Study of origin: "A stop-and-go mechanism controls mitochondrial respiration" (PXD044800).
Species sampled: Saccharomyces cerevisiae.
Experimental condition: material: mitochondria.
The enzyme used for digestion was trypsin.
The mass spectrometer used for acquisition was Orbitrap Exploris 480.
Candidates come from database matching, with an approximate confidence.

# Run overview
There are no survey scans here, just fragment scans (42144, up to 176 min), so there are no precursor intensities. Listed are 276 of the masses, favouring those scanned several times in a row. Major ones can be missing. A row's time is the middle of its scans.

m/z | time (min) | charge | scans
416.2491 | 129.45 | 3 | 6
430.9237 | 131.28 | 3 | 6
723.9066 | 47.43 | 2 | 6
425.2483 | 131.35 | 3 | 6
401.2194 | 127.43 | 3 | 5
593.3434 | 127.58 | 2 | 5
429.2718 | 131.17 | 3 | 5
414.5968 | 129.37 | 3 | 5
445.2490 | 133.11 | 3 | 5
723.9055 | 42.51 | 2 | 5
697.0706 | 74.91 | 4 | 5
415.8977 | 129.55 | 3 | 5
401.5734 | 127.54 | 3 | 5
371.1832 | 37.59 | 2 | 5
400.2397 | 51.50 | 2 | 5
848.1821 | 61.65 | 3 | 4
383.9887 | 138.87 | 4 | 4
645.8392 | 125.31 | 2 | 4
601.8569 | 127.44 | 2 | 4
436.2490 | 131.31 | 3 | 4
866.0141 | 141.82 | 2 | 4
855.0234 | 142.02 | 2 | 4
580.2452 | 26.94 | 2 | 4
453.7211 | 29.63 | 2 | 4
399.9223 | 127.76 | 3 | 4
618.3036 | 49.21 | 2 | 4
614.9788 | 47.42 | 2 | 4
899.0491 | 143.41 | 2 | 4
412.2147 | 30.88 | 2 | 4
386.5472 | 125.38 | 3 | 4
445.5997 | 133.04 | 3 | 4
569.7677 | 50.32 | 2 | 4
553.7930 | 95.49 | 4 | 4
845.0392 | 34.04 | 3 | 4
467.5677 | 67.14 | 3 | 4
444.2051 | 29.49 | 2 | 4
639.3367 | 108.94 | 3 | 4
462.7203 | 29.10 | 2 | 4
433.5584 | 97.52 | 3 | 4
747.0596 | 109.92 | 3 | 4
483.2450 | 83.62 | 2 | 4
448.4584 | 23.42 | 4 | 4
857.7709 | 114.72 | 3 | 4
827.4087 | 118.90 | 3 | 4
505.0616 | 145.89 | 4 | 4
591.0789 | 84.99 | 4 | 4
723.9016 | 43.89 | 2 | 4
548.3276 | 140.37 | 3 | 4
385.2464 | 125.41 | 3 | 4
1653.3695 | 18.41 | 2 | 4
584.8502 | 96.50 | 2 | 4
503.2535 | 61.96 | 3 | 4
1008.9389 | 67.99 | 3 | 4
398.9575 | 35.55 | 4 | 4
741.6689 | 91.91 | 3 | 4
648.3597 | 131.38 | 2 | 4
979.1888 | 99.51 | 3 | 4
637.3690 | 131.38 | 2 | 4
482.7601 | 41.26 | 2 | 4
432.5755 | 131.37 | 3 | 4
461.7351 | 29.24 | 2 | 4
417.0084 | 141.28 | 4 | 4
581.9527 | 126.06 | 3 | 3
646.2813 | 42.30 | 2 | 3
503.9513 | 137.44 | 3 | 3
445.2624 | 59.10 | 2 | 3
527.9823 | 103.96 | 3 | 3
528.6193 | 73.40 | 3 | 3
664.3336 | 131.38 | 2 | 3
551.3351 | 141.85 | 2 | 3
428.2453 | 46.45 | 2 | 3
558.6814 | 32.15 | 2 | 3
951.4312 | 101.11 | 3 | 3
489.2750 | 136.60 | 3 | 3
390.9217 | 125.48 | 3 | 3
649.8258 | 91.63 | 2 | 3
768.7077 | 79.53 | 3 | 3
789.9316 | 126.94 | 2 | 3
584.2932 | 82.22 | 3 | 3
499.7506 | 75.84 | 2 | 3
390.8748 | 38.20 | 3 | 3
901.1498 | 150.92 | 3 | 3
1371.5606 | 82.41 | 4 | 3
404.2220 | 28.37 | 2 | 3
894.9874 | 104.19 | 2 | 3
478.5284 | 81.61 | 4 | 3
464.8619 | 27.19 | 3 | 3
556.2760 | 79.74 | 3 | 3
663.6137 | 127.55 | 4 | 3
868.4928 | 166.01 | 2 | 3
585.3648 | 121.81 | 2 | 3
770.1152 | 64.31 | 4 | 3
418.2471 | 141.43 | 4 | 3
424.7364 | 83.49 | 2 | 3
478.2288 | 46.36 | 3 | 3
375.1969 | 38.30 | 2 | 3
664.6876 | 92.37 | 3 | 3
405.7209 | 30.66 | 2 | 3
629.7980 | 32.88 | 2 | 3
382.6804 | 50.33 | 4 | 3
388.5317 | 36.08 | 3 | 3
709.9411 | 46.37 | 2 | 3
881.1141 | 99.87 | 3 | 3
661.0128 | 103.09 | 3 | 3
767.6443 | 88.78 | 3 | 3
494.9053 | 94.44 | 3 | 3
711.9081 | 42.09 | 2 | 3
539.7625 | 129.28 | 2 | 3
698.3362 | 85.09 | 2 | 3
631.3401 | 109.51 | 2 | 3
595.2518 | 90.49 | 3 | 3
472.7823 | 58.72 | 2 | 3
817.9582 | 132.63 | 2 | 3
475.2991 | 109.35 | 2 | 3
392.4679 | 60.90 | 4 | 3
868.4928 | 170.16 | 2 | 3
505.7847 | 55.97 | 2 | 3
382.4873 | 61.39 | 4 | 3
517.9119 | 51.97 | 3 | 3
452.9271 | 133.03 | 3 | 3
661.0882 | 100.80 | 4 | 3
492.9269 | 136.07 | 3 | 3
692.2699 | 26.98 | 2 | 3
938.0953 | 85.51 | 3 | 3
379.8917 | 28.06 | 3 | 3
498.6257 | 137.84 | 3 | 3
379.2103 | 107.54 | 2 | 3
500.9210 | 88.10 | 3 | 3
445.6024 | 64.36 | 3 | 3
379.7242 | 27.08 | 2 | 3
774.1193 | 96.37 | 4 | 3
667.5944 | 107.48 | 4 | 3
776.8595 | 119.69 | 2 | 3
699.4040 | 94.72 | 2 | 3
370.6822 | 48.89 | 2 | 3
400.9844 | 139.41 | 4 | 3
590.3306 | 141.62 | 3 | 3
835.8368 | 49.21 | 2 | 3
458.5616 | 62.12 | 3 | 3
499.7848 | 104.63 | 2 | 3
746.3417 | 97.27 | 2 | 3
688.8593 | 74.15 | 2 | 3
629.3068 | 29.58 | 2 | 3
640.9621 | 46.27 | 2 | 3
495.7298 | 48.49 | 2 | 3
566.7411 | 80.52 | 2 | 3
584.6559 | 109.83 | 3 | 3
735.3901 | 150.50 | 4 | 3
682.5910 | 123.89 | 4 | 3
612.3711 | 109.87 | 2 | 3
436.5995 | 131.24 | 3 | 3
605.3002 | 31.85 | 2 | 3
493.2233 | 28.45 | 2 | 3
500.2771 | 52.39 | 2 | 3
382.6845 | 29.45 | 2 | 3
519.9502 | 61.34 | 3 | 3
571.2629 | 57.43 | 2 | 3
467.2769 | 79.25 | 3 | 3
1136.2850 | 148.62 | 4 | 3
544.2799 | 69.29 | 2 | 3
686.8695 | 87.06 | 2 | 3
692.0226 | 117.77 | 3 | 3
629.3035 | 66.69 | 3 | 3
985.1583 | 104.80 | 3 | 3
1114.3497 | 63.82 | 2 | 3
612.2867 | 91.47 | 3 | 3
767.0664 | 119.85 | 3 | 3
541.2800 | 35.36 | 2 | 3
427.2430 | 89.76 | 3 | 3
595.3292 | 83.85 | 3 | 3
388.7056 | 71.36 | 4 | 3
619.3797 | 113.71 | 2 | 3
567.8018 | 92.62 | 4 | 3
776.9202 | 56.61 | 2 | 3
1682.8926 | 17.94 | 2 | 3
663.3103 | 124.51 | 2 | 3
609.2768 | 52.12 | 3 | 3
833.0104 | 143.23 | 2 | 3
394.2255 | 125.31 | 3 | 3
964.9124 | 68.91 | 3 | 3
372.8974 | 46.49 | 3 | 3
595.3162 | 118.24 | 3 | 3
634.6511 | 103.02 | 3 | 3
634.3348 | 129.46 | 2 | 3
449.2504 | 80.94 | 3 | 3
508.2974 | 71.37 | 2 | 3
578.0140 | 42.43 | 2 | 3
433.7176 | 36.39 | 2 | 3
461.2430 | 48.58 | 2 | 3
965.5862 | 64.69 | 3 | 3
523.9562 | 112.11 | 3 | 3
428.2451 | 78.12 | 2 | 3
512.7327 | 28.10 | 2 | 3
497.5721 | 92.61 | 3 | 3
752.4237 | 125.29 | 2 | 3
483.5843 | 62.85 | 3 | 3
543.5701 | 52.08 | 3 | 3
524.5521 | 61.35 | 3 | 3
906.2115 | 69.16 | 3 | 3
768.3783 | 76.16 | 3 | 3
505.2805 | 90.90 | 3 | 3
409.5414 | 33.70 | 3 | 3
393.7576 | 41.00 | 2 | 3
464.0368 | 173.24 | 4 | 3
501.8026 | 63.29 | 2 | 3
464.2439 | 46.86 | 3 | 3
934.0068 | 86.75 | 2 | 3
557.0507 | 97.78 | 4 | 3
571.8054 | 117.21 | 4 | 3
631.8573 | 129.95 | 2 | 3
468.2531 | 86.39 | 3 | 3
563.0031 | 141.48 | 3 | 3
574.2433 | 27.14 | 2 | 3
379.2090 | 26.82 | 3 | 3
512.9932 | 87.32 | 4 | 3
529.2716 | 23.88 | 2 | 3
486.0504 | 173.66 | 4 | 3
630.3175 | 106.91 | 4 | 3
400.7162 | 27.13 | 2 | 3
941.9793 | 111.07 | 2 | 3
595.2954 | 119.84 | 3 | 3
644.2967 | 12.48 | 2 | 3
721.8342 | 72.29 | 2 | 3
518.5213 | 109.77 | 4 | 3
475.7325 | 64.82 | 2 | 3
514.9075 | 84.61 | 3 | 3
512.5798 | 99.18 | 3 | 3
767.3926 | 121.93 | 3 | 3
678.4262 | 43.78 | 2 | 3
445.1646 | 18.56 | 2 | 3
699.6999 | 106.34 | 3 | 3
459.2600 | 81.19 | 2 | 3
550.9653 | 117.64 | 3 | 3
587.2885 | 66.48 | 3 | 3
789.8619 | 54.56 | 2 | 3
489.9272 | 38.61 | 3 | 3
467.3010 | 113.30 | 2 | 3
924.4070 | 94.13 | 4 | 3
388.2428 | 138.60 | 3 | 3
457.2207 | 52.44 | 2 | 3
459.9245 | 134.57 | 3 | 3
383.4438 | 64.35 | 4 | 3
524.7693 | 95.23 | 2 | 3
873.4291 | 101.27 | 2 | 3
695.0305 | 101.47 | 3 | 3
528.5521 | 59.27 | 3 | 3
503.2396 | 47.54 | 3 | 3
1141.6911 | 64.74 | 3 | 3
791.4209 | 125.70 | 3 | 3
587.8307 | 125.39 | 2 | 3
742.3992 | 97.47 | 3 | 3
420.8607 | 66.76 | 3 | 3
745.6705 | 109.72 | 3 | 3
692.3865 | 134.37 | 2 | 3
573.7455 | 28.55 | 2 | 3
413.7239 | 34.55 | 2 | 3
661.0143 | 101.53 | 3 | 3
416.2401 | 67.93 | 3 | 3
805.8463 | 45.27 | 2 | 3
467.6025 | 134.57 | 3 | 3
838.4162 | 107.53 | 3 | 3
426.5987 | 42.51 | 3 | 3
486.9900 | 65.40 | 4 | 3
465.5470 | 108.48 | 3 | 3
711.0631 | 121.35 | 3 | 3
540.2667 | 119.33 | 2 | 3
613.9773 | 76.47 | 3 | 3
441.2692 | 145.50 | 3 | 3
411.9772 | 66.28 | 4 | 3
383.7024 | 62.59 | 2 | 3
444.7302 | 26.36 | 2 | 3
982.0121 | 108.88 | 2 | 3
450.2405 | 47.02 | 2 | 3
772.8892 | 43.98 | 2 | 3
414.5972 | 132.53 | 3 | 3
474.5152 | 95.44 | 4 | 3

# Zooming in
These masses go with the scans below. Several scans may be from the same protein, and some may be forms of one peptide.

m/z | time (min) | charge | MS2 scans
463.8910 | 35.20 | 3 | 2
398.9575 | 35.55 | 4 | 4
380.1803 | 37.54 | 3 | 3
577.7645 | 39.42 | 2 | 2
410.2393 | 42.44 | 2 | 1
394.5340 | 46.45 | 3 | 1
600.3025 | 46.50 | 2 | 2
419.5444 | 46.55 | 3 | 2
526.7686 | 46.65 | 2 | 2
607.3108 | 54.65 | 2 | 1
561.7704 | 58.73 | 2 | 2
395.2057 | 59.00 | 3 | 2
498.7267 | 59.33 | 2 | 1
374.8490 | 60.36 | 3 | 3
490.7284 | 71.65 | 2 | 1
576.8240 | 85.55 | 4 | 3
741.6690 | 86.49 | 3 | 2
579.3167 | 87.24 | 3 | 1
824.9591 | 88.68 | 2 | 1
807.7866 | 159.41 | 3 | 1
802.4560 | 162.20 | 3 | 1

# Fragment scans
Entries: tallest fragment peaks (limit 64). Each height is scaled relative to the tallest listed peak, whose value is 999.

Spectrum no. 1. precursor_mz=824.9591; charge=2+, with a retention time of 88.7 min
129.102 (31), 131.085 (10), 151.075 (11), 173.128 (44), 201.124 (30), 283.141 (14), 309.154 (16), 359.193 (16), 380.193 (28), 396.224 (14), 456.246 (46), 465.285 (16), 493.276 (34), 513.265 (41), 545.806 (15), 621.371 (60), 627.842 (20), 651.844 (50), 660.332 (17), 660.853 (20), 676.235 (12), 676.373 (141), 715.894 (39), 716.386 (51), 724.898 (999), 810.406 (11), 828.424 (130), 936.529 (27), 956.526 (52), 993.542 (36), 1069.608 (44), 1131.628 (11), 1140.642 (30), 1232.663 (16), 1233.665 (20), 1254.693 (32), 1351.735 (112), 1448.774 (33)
Putative IDs:
- SLPPNALKPAFGPPDK (almost certain, 99%)
From: Cytochrome c oxidase subunit 13, mitochondrial (COX13, P32799)
Fragment matches: 129.10 (y1-H2O), 173.13 (a2), 201.12 (b2), 283.14 (PNA internal), 309.15 (PPN internal), 359.19 (y3), 380.19 (PPNA internal), 396.22 (PNAL internal), 456.25 (y4), 493.28 (PPNAL internal), 513.27 (y5), 621.37 (PPNALK internal), 627.84 (y12++), 660.33 (y6), 676.37 (y13++), 715.89 (y14-H2O++), 716.39 (y14-NH3++), 724.90 (y14++), 810.41 (y8-H2O), 828.42 (y8), 956.53 (y9), 1069.61 (y10), 1140.64 (y11), 1254.69 (y12), 1351.74 (y13), 1448.77 (y14)

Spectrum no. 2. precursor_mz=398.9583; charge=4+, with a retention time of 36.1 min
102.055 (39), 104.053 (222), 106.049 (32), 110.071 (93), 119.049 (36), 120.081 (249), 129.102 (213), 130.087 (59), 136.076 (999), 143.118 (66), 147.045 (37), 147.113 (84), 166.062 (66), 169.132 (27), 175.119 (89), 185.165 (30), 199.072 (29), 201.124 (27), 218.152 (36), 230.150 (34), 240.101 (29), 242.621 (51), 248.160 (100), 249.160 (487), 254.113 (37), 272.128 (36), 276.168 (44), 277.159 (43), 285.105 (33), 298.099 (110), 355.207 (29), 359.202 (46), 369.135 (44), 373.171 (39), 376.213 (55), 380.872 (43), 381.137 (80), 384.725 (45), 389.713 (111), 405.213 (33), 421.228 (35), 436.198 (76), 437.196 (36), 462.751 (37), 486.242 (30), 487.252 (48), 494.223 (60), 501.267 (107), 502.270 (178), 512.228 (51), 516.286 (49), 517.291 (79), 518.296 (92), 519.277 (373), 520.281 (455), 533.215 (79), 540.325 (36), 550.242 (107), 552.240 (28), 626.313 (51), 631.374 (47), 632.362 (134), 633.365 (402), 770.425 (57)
Putative IDs:
- FKESLM[Oxidation]ATEK[Carbamidomethyl]HAK (more likely than not, 70%)
From: Cytochrome c oxidase subunit 13, mitochondrial (COX13, P32799), if the peptide is right
Fragment matches: 102.06 (Imm-E), 104.05 (Imm-M), 110.07 (Imm-H), 120.08 (Imm-F), 129.10 (y1-H2O), 130.09 (y1-NH3), 147.11 (y1), 201.12 (y2-NH3), 218.15 (y2), 276.17 (b2), 355.21 (y3), 405.21 (b3), 421.23 (y7++), 486.24 (y8-NH3++), 540.33 (y4), 770.43 (y6)

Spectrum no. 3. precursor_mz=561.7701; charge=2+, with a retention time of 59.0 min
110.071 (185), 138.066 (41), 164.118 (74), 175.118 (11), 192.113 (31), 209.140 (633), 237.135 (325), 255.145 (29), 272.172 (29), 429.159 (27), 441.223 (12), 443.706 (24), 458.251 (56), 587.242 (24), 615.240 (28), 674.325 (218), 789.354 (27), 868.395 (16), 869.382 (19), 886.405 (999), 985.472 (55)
Putative IDs:
- HVPDSEWPR (almost certain, 99%)
From: Cytochrome c oxidase subunit 13, mitochondrial (COX13, P32799)
Fragment matches: 110.07 (Imm-H), 175.12 (y1), 209.14 (a2), 237.14 (b2), 255.15 (y2-NH3), 272.17 (y2), 429.16 (PDSE internal), 441.22 (y3-NH3), 443.71 (y7++), 458.25 (y3), 615.24 (PDSEW internal), 674.33 (y5), 789.35 (y6), 868.40 (y7-H2O), 869.38 (y7-NH3), 886.41 (y7), 985.47 (y8)

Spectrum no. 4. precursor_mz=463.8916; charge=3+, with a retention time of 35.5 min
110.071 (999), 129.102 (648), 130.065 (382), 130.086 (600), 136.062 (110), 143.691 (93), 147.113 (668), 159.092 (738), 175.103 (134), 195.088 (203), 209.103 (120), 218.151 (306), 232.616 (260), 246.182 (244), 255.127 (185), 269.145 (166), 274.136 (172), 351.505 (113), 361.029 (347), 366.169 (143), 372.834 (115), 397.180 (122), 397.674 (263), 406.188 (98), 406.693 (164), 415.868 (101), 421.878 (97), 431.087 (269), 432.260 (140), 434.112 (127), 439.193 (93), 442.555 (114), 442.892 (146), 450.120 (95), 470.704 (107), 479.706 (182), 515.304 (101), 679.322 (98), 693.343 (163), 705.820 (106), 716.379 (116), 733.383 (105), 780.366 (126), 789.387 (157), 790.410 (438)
Putative IDs:
- HAK[Carbamidomethyl]DTSNM[Oxidation]WVK (more likely than not, 65%)
From: Cytochrome c oxidase subunit 13, mitochondrial (COX13, P32799), if the peptide is right
Fragment matches: 110.07 (Imm-H), 129.10 (y1-H2O), 130.09 (y1-NH3), 147.11 (y1), 159.09 (Imm-W), 209.10 (b2), 246.18 (y2), 255.13 (b4++), 397.18 (b7-H2O++), 397.67 (b7-NH3++), 406.19 (b7++), 432.26 (y3), 442.56 (precursor-CH4SO+++), 442.89 (precursor-CH4SO+++ 13C), 470.70 (b8-H2O++), 479.71 (b8++), 679.32 (b6-H2O), 693.34 (y5), 780.37 (y6)

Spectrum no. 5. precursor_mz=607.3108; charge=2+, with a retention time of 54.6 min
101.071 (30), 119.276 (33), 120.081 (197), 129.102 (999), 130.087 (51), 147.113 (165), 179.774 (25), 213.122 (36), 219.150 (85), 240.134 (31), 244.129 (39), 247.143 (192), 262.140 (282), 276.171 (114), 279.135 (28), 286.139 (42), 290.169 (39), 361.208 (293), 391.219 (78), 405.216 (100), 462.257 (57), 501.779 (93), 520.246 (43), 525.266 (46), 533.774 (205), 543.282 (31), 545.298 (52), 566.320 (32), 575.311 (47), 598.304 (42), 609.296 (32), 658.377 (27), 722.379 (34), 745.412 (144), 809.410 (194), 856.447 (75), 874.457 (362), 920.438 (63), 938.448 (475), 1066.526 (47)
Putative IDs:
- FKESLM[Oxidation]ATE[Methyl]K (highly likely, 90%)
From: Cytochrome c oxidase subunit 13, mitochondrial (COX13, P32799)
Fragment matches: 120.08 (Imm-F), 129.10 (y1-H2O), 130.09 (y1-NH3), 147.11 (y1), 276.17 (b2), 290.17 (y2), 391.22 (y3), 405.22 (b3), 462.26 (y4), 501.78 (y9-CH4SO++), 525.27 (y9-NH3++), 533.77 (y9++), 545.30 (y5-CH4SO), 575.31 (precursor-CH4SO++), 598.30 (precursor-H2O++), 609.30 (y5), 658.38 (y6-CH4SO), 722.38 (y6), 745.41 (y7-CH4SO), 809.41 (y7), 874.46 (y8-CH4SO), 920.44 (y8-H2O), 938.45 (y8), 1066.53 (y9)

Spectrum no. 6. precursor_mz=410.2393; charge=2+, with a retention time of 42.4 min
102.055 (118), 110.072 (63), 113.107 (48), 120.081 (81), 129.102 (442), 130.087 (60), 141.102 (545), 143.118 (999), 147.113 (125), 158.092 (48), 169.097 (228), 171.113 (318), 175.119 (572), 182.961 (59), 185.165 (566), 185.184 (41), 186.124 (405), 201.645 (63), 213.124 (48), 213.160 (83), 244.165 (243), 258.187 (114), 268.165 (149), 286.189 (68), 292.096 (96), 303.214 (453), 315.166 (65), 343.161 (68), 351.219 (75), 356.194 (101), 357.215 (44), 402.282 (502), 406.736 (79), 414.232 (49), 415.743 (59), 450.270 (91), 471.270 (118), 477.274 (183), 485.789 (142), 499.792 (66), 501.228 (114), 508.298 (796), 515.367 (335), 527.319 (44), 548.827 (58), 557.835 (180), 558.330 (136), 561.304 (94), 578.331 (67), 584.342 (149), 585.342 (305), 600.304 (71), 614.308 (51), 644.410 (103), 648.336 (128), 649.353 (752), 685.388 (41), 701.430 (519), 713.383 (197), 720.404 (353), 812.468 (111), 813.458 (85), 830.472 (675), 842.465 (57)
Putative IDs:
- VAAQK[Formyl]FK (more likely than not, 75%)
From: Cytochrome c oxidase subunit 13, mitochondrial (COX13, P32799), if the peptide is right
Fragment matches: 120.08 (Imm-F), 129.10 (y1-H2O), 130.09 (y1-NH3), 143.12 (a2), 147.11 (y1), 171.11 (b2), 450.27 (y3), 561.30 (y4-NH3), 578.33 (y4), 720.40 (y6)

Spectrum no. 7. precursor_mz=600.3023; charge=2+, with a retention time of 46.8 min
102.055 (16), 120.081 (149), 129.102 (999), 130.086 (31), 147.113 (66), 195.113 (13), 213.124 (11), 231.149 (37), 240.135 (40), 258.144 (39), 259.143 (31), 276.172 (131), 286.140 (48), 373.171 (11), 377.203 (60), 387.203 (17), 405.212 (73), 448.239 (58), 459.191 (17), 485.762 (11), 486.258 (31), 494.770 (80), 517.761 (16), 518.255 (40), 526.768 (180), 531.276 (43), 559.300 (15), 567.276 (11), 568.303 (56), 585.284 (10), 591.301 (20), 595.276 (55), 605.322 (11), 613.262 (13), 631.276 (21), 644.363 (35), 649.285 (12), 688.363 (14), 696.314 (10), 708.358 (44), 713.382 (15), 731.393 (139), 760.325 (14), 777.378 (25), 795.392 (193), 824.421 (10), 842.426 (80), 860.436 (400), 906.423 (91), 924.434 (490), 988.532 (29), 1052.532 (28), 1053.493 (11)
Relative to scan 5, the neutral mass is about 14.02 Da lighter. Recurring here: that scan's b2, b3 and y1. Moved by the same mass: scan 5's y3 to 377.20, y4 to 448.24, y5 to 595.28, y6 to 708.36, y7 to 795.39.
Putative IDs:
- FKESLM[Oxidation]ATEK (almost certain, 99%)
From: Cytochrome c oxidase subunit 13, mitochondrial (COX13, P32799)
Fragment matches: 102.06 (Imm-E), 120.08 (Imm-F), 129.10 (y1-H2O), 130.09 (y1-NH3), 147.11 (y1), 258.14 (y2-H2O), 259.14 (b2-NH3), 276.17 (b2), 377.20 (y3), 387.20 (b3-H2O), 405.21 (b3), 448.24 (y4), 494.77 (y9-CH4SO++), 517.76 (y9-H2O++), 518.26 (y9-NH3++), 526.77 (y9++), 531.28 (y5-CH4SO), 568.30 (precursor-CH4SO++), 591.30 (precursor-H2O++), 595.28 (y5), 605.32 (b5), 644.36 (y6-CH4SO), 688.36 (b6-CH4SO), 708.36 (y6), 731.39 (y7-CH4SO), 777.38 (y7-H2O), 795.39 (y7), 860.44 (y8-CH4SO), 988.53 (y9-CH4SO), 1052.53 (y9), 1053.49 (b9)

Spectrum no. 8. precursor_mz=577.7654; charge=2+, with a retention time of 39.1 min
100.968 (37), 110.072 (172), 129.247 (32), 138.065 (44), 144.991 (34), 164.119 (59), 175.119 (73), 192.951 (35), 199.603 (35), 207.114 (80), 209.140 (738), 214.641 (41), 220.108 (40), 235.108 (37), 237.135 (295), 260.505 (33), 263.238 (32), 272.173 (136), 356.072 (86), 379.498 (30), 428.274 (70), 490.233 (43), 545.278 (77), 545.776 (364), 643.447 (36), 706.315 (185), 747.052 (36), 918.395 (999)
Against scan 3, this peptide measures about 31.99 Da heavier. Recurring here: scan 3's b2, y1 and y2. Moved by the same mass: that scan's y5 to 706.32, y7 to 918.40.
Putative IDs:
- HVPDSEW[Dioxidation]PR (highly likely, 90%)
From: Cytochrome c oxidase subunit 13, mitochondrial (COX13, P32799)
Fragment matches: 110.07 (Imm-H), 175.12 (y1), 209.14 (a2), 237.14 (b2), 272.17 (y2), 706.32 (y5), 918.40 (y7)

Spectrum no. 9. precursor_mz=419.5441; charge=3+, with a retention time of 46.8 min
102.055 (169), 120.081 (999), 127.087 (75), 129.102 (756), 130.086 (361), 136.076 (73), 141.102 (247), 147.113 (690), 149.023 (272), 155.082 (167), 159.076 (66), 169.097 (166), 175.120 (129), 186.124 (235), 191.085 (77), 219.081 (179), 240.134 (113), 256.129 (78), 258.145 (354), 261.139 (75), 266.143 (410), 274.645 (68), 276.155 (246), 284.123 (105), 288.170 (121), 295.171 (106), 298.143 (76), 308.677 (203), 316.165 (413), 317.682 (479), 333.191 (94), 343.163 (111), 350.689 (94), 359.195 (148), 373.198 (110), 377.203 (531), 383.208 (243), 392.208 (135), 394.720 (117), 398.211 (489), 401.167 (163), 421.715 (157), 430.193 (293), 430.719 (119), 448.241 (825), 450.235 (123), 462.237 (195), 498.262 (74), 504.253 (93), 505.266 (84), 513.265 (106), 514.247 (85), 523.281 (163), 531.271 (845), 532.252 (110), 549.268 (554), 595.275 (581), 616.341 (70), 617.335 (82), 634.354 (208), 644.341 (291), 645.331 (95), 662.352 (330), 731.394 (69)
Against scan 7, the neutral mass is about 57.02 Da heavier. Recurring here: that scan's y1, y3, y4 and y5. Shifted by that mass: scan 7's b2 to 333.19, b3 to 462.24, b5 to 662.35.
Putative IDs:
- FK[Carbamidomethyl]ESLM[Oxidation]ATEK (about even, 50%)
- [Carbamidomethyl]-FKESLM[Oxidation]ATEK (less likely, 20%)
Same sequence; the site is what is uncertain.
From: Cytochrome c oxidase subunit 13, mitochondrial (COX13, P32799), if the peptide is right
Fragment matches (top candidate): 102.06 (Imm-E), 120.08 (Imm-F), 129.10 (y1-H2O), 130.09 (y1-NH3), 147.11 (y1), 191.09 (M[Oxidation]A-CO internal), 219.08 (M[Oxidation]A internal), 258.15 (y2-H2O), 266.14 (y5-CH4SO++), 276.16 (y2), 298.14 (y5++), 316.17 (b2-NH3), 333.19 (b2), 359.20 (y3-H2O), 377.20 (y3), 398.21 (precursor-CH4SO+++), 448.24 (y4), 462.24 (b3), 549.27 (b4), 595.28 (y5), 634.35 (a5), 644.34 (b5-H2O), 645.33 (b5-NH3), 662.35 (b5), 731.39 (y7-CH4SO)

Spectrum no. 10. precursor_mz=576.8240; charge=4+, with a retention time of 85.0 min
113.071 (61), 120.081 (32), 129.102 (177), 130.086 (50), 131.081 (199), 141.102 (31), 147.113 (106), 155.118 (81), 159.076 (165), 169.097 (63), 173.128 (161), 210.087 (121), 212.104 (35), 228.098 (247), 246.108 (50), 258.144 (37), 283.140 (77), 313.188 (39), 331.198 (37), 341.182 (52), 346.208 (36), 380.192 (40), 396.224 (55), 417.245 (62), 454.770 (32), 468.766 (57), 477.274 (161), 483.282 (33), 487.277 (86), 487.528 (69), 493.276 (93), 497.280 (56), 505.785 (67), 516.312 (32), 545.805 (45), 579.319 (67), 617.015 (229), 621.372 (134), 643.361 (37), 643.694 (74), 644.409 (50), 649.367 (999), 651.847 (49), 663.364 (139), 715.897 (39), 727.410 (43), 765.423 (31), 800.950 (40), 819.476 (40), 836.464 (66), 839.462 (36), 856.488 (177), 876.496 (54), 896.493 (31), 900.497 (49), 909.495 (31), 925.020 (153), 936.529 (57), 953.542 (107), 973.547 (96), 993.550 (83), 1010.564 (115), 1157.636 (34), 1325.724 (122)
Putative IDs:
- ASSLPPNALKPAFGPPDKVAAQK (almost certain, 99%)
From: Cytochrome c oxidase subunit 13, mitochondrial (COX13, P32799)
Fragment matches: 120.08 (Imm-F), 129.10 (y1-H2O), 130.09 (y1-NH3), 131.08 (a2), 141.10 (PA-CO internal), 147.11 (y1), 159.08 (b2), 169.10 (PA internal), 212.10 (PN internal), 228.10 (b3-H2O), 246.11 (b3), 258.14 (y2-NH3), 283.14 (PNA internal), 341.18 (b4-H2O), 346.21 (y3), 380.19 (PPNA internal), 396.22 (PNAL internal), 417.25 (y4), 477.27 (y9++), 493.28 (PPNAL internal), 505.79 (y10++), 516.31 (y5), 579.32 (y11++), 617.02 (y18+++), 621.37 (PPNALK internal), 644.41 (y6), 649.37 (y19+++), 663.36 (y13++), 715.90 (b15-H2O++), 727.41 (y14++), 819.48 (y16++), 839.46 (y8-NH3), 856.49 (y8), 876.50 (y17++), 925.02 (y18++), 953.54 (y9), 973.55 (y19++), 1010.56 (y10), 1157.64 (y11), 1325.72 (y13)

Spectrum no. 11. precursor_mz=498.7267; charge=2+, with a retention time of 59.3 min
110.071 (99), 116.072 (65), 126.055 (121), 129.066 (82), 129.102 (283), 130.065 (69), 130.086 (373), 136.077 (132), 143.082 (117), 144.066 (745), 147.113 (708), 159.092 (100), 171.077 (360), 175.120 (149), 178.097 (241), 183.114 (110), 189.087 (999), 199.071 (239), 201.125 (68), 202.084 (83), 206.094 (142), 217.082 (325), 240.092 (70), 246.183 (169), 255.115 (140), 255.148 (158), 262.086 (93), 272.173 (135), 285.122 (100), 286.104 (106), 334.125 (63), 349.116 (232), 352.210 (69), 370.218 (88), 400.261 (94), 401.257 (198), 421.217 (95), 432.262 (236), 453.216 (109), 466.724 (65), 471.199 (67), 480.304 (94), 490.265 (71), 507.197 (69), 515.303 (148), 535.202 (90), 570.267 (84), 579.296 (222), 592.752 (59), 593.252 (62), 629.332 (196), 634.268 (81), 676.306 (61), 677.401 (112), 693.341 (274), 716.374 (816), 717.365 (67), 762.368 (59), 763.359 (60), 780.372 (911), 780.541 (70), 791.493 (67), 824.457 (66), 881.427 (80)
Putative IDs:
- DTSNM[Oxidation]WVK (almost certain, 99%)
From: Cytochrome c oxidase subunit 13, mitochondrial (COX13, P32799)
Fragment matches: 129.10 (y1-H2O), 130.09 (y1-NH3), 147.11 (y1), 159.09 (Imm-W), 189.09 (a2), 199.07 (b2-H2O), 202.08 (SN internal), 217.08 (b2), 246.18 (y2), 262.09 (NM[Oxidation] internal), 286.10 (b3-H2O), 334.13 (M[Oxidation]W internal), 349.12 (SNM[Oxidation] internal), 432.26 (y3), 515.30 (y4-CH4SO), 535.20 (SNM[Oxidation]W internal), 579.30 (y4), 676.31 (y5-NH3), 693.34 (y5), 716.37 (y6-CH4SO), 762.37 (y6-H2O), 780.37 (y6), 881.43 (y7)

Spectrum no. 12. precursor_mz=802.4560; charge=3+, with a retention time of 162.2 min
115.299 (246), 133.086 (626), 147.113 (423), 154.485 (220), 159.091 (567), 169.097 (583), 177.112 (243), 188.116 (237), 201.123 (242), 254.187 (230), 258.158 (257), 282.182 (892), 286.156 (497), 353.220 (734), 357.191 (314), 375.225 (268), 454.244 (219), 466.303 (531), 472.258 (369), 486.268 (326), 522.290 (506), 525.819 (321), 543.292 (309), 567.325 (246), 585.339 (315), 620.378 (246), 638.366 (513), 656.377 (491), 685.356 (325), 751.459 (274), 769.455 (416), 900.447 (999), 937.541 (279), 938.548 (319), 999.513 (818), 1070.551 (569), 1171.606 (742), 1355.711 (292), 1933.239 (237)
Putative IDs:
- ISVWVALPAIALTAVNTYFVEK (almost certain, 99%)
From: Cytochrome c oxidase subunit 13, mitochondrial (COX13, P32799)
Fragment matches: 147.11 (y1), 159.09 (Imm-W), 169.10 (PA internal), 188.12 (y3++), 201.12 (b2), 258.16 (VW-CO internal), 282.18 (b3-H2O), 286.16 (VW internal), 353.22 (ALPA internal), 357.19 (WVA internal), 375.23 (y3), 466.30 (PAIAL internal), 472.26 (SVWV internal), 486.27 (b4), 522.29 (y4), 567.33 (b5-H2O), 585.34 (b5), 638.37 (b6-H2O), 656.38 (b6), 685.36 (y5), 751.46 (b7-H2O), 769.46 (b7), 900.45 (y7), 937.54 (b9), 938.55 (b9 13C), 999.51 (y8), 1070.55 (y9), 1171.61 (y10), 1355.71 (y12)

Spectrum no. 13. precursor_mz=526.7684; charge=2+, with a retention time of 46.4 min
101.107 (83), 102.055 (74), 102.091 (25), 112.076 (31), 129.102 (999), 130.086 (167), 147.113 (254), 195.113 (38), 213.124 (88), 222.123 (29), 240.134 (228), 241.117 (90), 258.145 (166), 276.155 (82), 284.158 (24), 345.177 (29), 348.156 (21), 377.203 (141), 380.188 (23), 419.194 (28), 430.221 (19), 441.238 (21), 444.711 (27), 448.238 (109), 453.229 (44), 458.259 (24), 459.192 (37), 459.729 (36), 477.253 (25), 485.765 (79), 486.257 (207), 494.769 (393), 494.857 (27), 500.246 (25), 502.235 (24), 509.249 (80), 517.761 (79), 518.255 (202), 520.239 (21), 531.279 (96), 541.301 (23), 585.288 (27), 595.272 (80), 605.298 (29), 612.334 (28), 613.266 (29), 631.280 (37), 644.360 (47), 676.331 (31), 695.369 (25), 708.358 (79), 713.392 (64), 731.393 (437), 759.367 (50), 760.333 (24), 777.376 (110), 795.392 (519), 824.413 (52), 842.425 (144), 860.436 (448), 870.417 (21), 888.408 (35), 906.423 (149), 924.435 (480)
Against scan 7, the neutral mass is about 147.07 Da lighter. Recurring here: scan 7's y1, y3, y4, y5, y6 and y7. Moved by the same mass: that scan's b3 to 258.15 (b2 here), b5 to 458.26 (b4 here), b9 to 906.42 (b8 here).
Putative IDs:
- KESLM[Oxidation]ATEK (almost certain, 99%)
From: Cytochrome c oxidase subunit 13, mitochondrial (COX13, P32799)
Fragment matches: 101.11 (a1), 102.06 (Imm-E), 129.10 (y1-H2O), 130.09 (y1-NH3), 147.11 (y1), 240.13 (b2-H2O), 241.12 (b2-NH3), 258.15 (b2), 276.16 (y2), 345.18 (b3), 348.16 (SLM[Oxidation] internal), 377.20 (y3), 380.19 (b7-H2O++), 419.19 (SLM[Oxidation]A internal), 441.24 (b4-NH3), 444.71 (b8-H2O++), 448.24 (y4), 458.26 (b4), 494.77 (precursor-CH4SO++), 517.76 (precursor-H2O++), 518.26 (precursor-NH3++), 531.28 (y5-CH4SO), 541.30 (b5-CH4SO), 595.27 (y5), 605.30 (b5), 612.33 (b6-CH4SO), 644.36 (y6-CH4SO), 676.33 (b6), 708.36 (y6), 731.39 (y7-CH4SO), 759.37 (b7-H2O), 777.38 (b7), 795.39 (y7), 842.43 (b8-CH4SO), 860.44 (y8-CH4SO), 888.41 (b8-H2O), 906.42 (b8), 924.44 (y8)

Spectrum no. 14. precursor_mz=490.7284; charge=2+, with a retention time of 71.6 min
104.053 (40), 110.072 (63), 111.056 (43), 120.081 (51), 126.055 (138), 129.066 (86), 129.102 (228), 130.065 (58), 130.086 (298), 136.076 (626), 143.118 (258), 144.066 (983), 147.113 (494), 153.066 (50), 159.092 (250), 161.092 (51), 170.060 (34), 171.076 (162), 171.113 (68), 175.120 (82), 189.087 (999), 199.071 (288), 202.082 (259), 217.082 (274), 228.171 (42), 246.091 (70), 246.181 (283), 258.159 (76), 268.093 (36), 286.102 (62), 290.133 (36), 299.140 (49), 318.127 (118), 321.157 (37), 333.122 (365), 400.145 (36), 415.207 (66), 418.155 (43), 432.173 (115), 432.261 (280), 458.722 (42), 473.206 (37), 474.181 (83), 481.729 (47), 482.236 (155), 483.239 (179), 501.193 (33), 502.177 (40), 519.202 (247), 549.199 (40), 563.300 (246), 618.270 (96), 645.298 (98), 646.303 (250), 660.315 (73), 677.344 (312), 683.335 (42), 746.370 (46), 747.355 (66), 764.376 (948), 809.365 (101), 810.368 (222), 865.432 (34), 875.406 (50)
Against scan 11, the neutral mass is about 16.00 Da lighter. The peaks in common include that scan's b2, y1, y2 and y3. Shifted by that mass: scan 11's y4 to 563.30, y5 to 677.34, y6 to 764.38, y7 to 865.43.
Putative IDs:
- DTSNMWVK (almost certain, 99%)
From: Cytochrome c oxidase subunit 13, mitochondrial (COX13, P32799)
Fragment matches: 104.05 (Imm-M), 129.10 (y1-H2O), 130.09 (y1-NH3), 147.11 (y1), 159.09 (Imm-W), 189.09 (a2), 199.07 (b2-H2O), 202.08 (SN internal), 217.08 (b2), 228.17 (y2-H2O), 246.09 (NM internal), 246.18 (y2), 286.10 (b3-H2O), 290.13 (MW-CO internal), 318.13 (MW internal), 333.12 (SNM internal), 400.15 (b4-H2O), 418.16 (b4), 432.17 (NMW internal), 432.26 (y3), 481.73 (precursor-H2O++), 519.20 (SNMW internal), 549.20 (b5), 563.30 (y4), 660.32 (y5-NH3), 677.34 (y5), 746.37 (y6-H2O), 747.36 (y6-NH3), 764.38 (y6), 865.43 (y7)

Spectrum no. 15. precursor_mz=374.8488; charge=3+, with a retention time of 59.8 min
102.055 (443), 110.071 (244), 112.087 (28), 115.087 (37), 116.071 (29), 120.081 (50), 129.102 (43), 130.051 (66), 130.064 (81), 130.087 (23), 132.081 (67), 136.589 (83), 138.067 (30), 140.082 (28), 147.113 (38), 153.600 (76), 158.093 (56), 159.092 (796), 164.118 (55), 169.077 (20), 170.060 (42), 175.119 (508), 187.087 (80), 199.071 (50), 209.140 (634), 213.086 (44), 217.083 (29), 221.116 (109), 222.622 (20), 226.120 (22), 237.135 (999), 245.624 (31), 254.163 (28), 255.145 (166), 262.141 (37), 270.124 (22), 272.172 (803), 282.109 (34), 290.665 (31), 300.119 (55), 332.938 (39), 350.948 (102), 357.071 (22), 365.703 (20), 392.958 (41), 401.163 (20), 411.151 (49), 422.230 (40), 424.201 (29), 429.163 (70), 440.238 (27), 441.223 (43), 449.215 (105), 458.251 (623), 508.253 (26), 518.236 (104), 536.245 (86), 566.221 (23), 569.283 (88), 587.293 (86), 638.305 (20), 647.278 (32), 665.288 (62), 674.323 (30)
The same neutral mass as scan 3, at another charge. Shared peaks include that scan's b2, y1, y2, y3 and y5.
Putative IDs:
- HVPDSEWPR (almost certain, 99%)
From: Cytochrome c oxidase subunit 13, mitochondrial (COX13, P32799)
Fragment matches: 102.06 (Imm-E), 110.07 (Imm-H), 112.09 (Imm-R-NH3), 136.59 (y2++), 158.09 (y1-NH3), 159.09 (Imm-W), 175.12 (y1), 199.07 (SE-H2O internal), 209.14 (a2), 213.09 (PD internal), 217.08 (SE internal), 221.12 (y3-NH3++), 237.14 (b2), 254.16 (y2-H2O), 255.15 (y2-NH3), 272.17 (y2), 282.11 (PDS-H2O internal), 300.12 (PDS internal), 429.16 (PDSE internal), 440.24 (y3-H2O), 441.22 (y3-NH3), 449.22 (b4), 458.25 (y3), 508.25 (a5), 518.24 (b5-H2O), 536.25 (b5), 569.28 (y4-H2O), 587.29 (y4), 647.28 (b6-H2O), 665.29 (b6), 674.32 (y5)

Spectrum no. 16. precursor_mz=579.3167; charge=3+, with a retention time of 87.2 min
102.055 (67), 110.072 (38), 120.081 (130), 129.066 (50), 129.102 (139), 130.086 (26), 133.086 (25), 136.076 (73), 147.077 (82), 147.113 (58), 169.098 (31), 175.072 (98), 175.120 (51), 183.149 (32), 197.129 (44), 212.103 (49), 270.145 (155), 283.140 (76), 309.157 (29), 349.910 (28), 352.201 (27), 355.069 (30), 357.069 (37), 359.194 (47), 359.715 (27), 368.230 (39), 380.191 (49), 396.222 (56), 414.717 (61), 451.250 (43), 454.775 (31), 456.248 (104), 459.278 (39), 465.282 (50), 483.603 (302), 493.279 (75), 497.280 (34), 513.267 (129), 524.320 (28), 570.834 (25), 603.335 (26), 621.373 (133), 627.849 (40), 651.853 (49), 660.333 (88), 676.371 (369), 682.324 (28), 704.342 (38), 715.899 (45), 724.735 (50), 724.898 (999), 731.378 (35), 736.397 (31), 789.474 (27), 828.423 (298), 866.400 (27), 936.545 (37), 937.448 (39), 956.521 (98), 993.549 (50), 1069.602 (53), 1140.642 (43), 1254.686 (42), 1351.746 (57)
Relative to scan 1, the neutral mass is about 87.02 Da heavier. The peaks in common include that scan's y9, y10, y11, y12, y12++, y13, y13++ and y14++.
Putative IDs:
- SSLPPNALKPAFGPPDK (almost certain, 99%)
From: Cytochrome c oxidase subunit 13, mitochondrial (COX13, P32799)
Fragment matches: 120.08 (Imm-F), 129.10 (y1-H2O), 130.09 (y1-NH3), 147.08 (a2), 147.11 (y1), 169.10 (PA internal), 175.07 (b2), 212.10 (PN internal), 270.15 (b3-H2O), 283.14 (PNA internal), 309.16 (PPN internal), 359.19 (y3), 380.19 (PPNA internal), 396.22 (PNAL internal), 414.72 (y8++), 456.25 (y4), 483.60 (y14+++), 493.28 (PPNAL internal), 513.27 (y5), 524.32 (PNALK internal), 570.83 (y11++), 603.34 (b12-H2O++), 621.37 (PPNALK internal), 627.85 (y12++), 660.33 (y6), 676.37 (y13++), 715.90 (y14-H2O++), 724.90 (y14++), 731.38 (y7), 828.42 (y8), 956.52 (y9), 1069.60 (y10), 1140.64 (y11), 1254.69 (y12), 1351.75 (y13)

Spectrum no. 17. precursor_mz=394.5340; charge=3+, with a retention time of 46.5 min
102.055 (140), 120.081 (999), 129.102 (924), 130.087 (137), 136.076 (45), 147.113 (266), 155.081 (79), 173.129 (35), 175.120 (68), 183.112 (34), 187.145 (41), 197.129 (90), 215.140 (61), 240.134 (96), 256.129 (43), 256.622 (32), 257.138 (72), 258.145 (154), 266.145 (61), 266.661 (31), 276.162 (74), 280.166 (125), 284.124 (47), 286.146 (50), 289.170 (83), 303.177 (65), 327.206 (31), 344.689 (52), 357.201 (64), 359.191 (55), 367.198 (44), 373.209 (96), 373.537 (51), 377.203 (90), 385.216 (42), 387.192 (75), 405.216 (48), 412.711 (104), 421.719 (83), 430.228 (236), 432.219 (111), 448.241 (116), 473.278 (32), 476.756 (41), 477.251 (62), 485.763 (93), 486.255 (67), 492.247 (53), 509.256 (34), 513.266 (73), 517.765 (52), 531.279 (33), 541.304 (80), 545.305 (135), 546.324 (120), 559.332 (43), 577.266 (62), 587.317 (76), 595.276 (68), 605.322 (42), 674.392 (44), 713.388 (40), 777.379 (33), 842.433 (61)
Putative IDs:
- FKESLM[Oxidation]ATE[Dehydrated]K (about even, 50%)
- FKES[Dehydrated]LM[Oxidation]ATEK (less likely, 20%)
- FKESLM[Oxidation]AT[Dehydrated]EK (less likely, 15%)
Same sequence; the site is what is uncertain.
From: Cytochrome c oxidase subunit 13, mitochondrial (COX13, P32799)
Fragment matches (top candidate): 102.06 (Imm-E), 120.08 (Imm-F), 129.10 (y1-H2O), 130.09 (y1-NH3), 147.11 (y1), 240.13 (y2-H2O), 258.15 (y2), 284.12 (ATE[Dehydrated] internal), 359.19 (y3), 405.22 (b3), 430.23 (y4), 485.76 (y9-CH4SO++), 492.25 (b4), 509.26 (y9-NH3++), 513.27 (y5-CH4SO), 517.77 (y9++), 577.27 (y5), 587.32 (b5-H2O), 605.32 (b5), 777.38 (y7)

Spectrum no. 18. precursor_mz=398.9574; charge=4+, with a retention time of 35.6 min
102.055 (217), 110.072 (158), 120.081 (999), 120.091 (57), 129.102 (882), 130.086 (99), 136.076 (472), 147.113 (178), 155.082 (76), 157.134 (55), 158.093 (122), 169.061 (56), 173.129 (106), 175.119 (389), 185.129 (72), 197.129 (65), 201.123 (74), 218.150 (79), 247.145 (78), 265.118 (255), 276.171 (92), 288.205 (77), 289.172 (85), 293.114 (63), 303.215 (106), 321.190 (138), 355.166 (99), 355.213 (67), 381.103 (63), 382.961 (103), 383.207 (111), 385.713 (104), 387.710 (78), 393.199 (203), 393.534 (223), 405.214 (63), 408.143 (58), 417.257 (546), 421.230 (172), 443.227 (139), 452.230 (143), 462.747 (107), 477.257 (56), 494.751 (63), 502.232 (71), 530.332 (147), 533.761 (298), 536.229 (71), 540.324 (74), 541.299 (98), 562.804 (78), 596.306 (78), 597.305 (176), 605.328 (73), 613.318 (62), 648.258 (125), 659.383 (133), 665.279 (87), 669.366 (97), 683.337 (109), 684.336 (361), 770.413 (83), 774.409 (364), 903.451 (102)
Against scan 7, the neutral mass is about 393.21 Da heavier. Recurring here: that scan's b2, b3, b5 and y1. Moved by the same mass: scan 7's y3 to 770.41 (y6 here).
Putative IDs:
- FKESLM[Oxidation]ATEK[Carbamidomethyl]HAK (more likely than not, 70%)
From: Cytochrome c oxidase subunit 13, mitochondrial (COX13, P32799), if the peptide is right
Fragment matches: 102.06 (Imm-E), 110.07 (Imm-H), 120.08 (Imm-F), 129.10 (y1-H2O), 130.09 (y1-NH3), 147.11 (y1), 201.12 (y2-NH3), 218.15 (y2), 276.17 (b2), 355.21 (y3), 382.96 (precursor-CH4SO++++), 385.71 (y6++), 405.21 (b3), 421.23 (y7++), 462.75 (y8-CH4SO++), 494.75 (y8++), 540.32 (y4), 605.33 (b5), 669.37 (y5), 770.41 (y6)

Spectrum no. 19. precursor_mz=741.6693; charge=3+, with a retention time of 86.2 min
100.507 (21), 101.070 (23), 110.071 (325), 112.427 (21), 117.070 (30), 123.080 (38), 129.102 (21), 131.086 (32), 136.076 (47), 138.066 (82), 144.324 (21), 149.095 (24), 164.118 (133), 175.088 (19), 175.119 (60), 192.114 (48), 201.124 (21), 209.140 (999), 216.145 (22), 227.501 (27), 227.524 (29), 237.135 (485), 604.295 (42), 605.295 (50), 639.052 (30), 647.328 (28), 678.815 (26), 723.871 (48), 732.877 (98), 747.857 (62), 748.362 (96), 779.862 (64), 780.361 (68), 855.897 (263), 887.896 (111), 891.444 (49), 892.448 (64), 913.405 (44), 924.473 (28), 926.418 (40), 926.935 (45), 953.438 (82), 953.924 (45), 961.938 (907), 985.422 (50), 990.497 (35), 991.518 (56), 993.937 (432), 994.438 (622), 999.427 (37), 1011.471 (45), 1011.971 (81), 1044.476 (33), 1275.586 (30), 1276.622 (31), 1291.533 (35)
Putative IDs:
- HVPDSEWPRDYEFM[Dioxidation]NIR (less likely, 35%)
From: Cytochrome c oxidase subunit 13, mitochondrial (COX13, P32799), if the peptide is right
Fragment matches: 110.07 (Imm-H), 136.08 (Imm-Y), 175.12 (y1), 209.14 (a2), 237.14 (b2), 779.86 (y11++), 780.36 (y11++ 13C), 887.90 (y13++), 985.42 (y15-NH3++), 993.94 (y15++), 994.44 (y15++ 13C), 1275.59 (y9)

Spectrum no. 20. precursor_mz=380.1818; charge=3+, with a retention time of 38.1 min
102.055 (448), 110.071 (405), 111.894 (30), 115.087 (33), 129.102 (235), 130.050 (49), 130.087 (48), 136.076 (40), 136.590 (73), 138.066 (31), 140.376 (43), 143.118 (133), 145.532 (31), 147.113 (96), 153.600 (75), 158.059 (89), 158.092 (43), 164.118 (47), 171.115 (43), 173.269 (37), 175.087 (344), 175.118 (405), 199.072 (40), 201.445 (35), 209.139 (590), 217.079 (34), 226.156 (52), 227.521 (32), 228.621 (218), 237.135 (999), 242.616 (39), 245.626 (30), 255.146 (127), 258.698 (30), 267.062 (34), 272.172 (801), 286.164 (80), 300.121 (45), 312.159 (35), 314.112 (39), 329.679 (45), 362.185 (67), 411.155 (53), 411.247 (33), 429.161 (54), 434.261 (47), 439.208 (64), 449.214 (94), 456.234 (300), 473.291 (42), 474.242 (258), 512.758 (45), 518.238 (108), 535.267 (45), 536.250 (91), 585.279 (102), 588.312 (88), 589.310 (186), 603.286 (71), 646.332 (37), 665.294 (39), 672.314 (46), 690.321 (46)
Compared with scan 3, this peptide measures about 16.00 Da heavier. The peaks in common include scan 3's b2, y1 and y2. Moved by the same mass: scan 3's y3 to 474.24, y5 to 690.32.
Putative IDs:
- HVPDSEW[Oxidation]PR (highly likely, 90%)
From: Cytochrome c oxidase subunit 13, mitochondrial (COX13, P32799)
Fragment matches: 102.06 (Imm-E), 110.07 (Imm-H), 136.59 (y2++), 158.09 (y1-NH3), 175.12 (y1), 209.14 (a2), 237.14 (b2), 255.15 (y2-NH3), 272.17 (y2), 300.12 (PDS internal), 429.16 (PDSE internal), 449.21 (b4), 456.23 (y3-H2O), 474.24 (y3), 518.24 (b5-H2O), 536.25 (b5), 585.28 (y4-H2O), 603.29 (y4), 665.29 (b6), 672.31 (y5-H2O), 690.32 (y5)

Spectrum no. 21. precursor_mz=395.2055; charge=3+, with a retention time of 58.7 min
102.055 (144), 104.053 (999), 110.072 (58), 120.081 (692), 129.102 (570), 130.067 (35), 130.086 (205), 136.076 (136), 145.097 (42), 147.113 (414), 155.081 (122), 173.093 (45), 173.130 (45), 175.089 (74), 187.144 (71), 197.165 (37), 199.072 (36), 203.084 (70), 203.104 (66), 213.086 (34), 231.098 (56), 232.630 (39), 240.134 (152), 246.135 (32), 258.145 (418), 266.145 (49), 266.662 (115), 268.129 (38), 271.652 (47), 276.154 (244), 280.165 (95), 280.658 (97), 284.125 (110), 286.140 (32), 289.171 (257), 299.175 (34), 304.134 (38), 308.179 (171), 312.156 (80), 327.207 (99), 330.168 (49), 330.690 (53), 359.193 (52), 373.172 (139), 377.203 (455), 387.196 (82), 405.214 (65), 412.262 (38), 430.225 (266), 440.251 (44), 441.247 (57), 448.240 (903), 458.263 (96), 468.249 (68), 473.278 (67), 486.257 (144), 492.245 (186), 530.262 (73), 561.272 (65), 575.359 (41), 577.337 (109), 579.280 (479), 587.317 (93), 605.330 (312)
Compared with scan 7, this peptide measures about 16.00 Da lighter. The peaks in common include scan 7's b3, b5, y1, y3 and y4. Shifted by that mass: scan 7's y5 to 579.28.
Putative IDs:
- FKESLMATEK (almost certain, 99%)
From: Cytochrome c oxidase subunit 13, mitochondrial (COX13, P32799)
Fragment matches: 102.06 (Imm-E), 104.05 (Imm-M), 120.08 (Imm-F), 129.10 (y1-H2O), 130.07 (y2-NH3++), 130.09 (y1-NH3), 145.10 (AT-CO internal), 147.11 (y1), 155.08 (AT-H2O internal), 173.09 (AT internal), 175.09 (MA-CO internal), 203.08 (MA internal), 203.10 (TE-CO internal), 213.09 (TE-H2O internal), 231.10 (TE internal), 258.15 (y2-H2O), 276.15 (y2), 304.13 (MAT internal), 312.16 (ESL-H2O internal), 330.17 (ESL internal), 359.19 (y3-H2O), 377.20 (y3), 405.21 (b3), 430.23 (y4-H2O), 448.24 (y4), 458.26 (KESL internal), 492.25 (b4), 561.27 (y5-H2O), 577.34 (a5), 579.28 (y5), 587.32 (b5-H2O), 605.33 (b5)

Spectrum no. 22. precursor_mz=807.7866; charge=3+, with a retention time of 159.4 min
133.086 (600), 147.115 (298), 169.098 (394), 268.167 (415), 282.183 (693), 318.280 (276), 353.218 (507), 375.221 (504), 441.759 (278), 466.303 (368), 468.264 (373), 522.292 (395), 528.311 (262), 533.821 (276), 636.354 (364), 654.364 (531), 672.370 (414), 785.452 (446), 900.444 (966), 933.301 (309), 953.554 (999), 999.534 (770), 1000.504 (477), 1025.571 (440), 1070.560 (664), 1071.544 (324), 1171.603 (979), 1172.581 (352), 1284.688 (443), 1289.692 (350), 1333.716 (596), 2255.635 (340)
Against scan 12, the neutral mass is about 15.99 Da heavier. The peaks in common include that scan's y1, y3, y4, y7, y8, y9 and y10. Shifted by that mass: scan 12's b6 to 672.37, b7 to 785.45, b9 to 953.55.
Putative IDs:
- ISVW[Oxidation]VALPAIALTAVNTYFVEK (more likely than not, 70%)
From: Cytochrome c oxidase subunit 13, mitochondrial (COX13, P32799), if the peptide is right
Fragment matches: 147.12 (y1), 169.10 (PA internal), 282.18 (b3-H2O), 353.22 (ALPA internal), 375.22 (y3), 466.30 (PAIAL internal), 522.29 (y4), 654.36 (b6-H2O), 672.37 (b6), 785.45 (b7), 900.44 (y7), 953.55 (b9), 999.53 (y8), 1070.56 (y9), 1171.60 (y10), 1284.69 (y11)

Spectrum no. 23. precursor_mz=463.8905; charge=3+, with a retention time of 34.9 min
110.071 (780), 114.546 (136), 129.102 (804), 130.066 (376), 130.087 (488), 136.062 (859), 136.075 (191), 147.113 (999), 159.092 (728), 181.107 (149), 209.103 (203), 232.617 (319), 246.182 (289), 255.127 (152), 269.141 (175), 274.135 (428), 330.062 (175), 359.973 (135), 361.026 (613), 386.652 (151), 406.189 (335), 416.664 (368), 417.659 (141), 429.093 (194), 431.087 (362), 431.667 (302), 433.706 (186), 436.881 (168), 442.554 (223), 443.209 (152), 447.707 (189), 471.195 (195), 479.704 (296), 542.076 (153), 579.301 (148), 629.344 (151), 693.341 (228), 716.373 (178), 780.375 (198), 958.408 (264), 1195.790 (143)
Against scan 11, this peptide measures about 393.21 Da heavier. The peaks in common include that scan's y1, y2, y4, y5 and y6.
Putative IDs:
- HAK[Carbamidomethyl]DTSNM[Oxidation]WVK (more likely than not, 65%)
From: Cytochrome c oxidase subunit 13, mitochondrial (COX13, P32799), if the peptide is right
Fragment matches: 110.07 (Imm-H), 129.10 (y1-H2O), 130.09 (y1-NH3), 147.11 (y1), 159.09 (Imm-W), 181.11 (a2), 209.10 (b2), 246.18 (y2), 255.13 (b4++), 406.19 (b7++), 471.20 (b8-NH3++), 479.70 (b8++), 579.30 (y4), 629.34 (y5-CH4SO), 693.34 (y5), 716.37 (y6-CH4SO), 780.38 (y6), 958.41 (b8)

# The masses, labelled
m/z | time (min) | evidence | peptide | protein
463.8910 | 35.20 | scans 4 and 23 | HAK[Carbamidomethyl]DTSNM[Oxidation]WVK (uncertain) | COX13, if the peptide is right
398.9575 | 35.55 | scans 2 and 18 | FKESLM[Oxidation]ATEK[Carbamidomethyl]HAK (uncertain) | COX13, if the peptide is right
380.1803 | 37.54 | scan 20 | HVPDSEW[Oxidation]PR | COX13
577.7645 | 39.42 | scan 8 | HVPDSEW[Dioxidation]PR | COX13
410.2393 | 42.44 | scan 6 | VAAQK[Formyl]FK (uncertain) | COX13, if the peptide is right
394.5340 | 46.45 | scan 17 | FKESLM[Oxidation]ATE[Dehydrated]K (site uncertain) | COX13
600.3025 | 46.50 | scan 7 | FKESLM[Oxidation]ATEK | COX13
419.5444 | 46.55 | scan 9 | FK[Carbamidomethyl]ESLM[Oxidation]ATEK (uncertain) | COX13, if the peptide is right
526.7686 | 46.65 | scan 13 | KESLM[Oxidation]ATEK | COX13
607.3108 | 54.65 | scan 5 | FKESLM[Oxidation]ATE[Methyl]K | COX13
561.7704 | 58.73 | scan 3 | HVPDSEWPR | COX13
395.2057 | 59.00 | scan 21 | FKESLMATEK | COX13
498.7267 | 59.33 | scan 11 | DTSNM[Oxidation]WVK | COX13
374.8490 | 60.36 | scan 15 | HVPDSEWPR | COX13
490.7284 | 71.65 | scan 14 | DTSNMWVK | COX13
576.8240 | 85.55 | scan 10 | ASSLPPNALKPAFGPPDKVAAQK | COX13
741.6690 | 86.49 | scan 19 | HVPDSEWPRDYEFM[Dioxidation]NIR (only a guess) | COX13, if the peptide is right
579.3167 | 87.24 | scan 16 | SSLPPNALKPAFGPPDK | COX13
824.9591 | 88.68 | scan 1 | SLPPNALKPAFGPPDK | COX13
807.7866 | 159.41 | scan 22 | ISVW[Oxidation]VALPAIALTAVNTYFVEK (uncertain) | COX13, if the peptide is right
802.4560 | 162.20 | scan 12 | ISVWVALPAIALTAVNTYFVEK | COX13

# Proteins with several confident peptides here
- Scans 1, 3, 5, 7, 8, 10, 11, 12, 13, 14, 15, 16, 17, 20 and 21: 8 peptides of Cytochrome c oxidase subunit 13, mitochondrial (COX13, P32799). These scans cover residues 10-42, 46-75 and 86-94 of its 129 residues. Scans 2, 4, 6, 9, 18, 19, 22 and 23 may belong here too.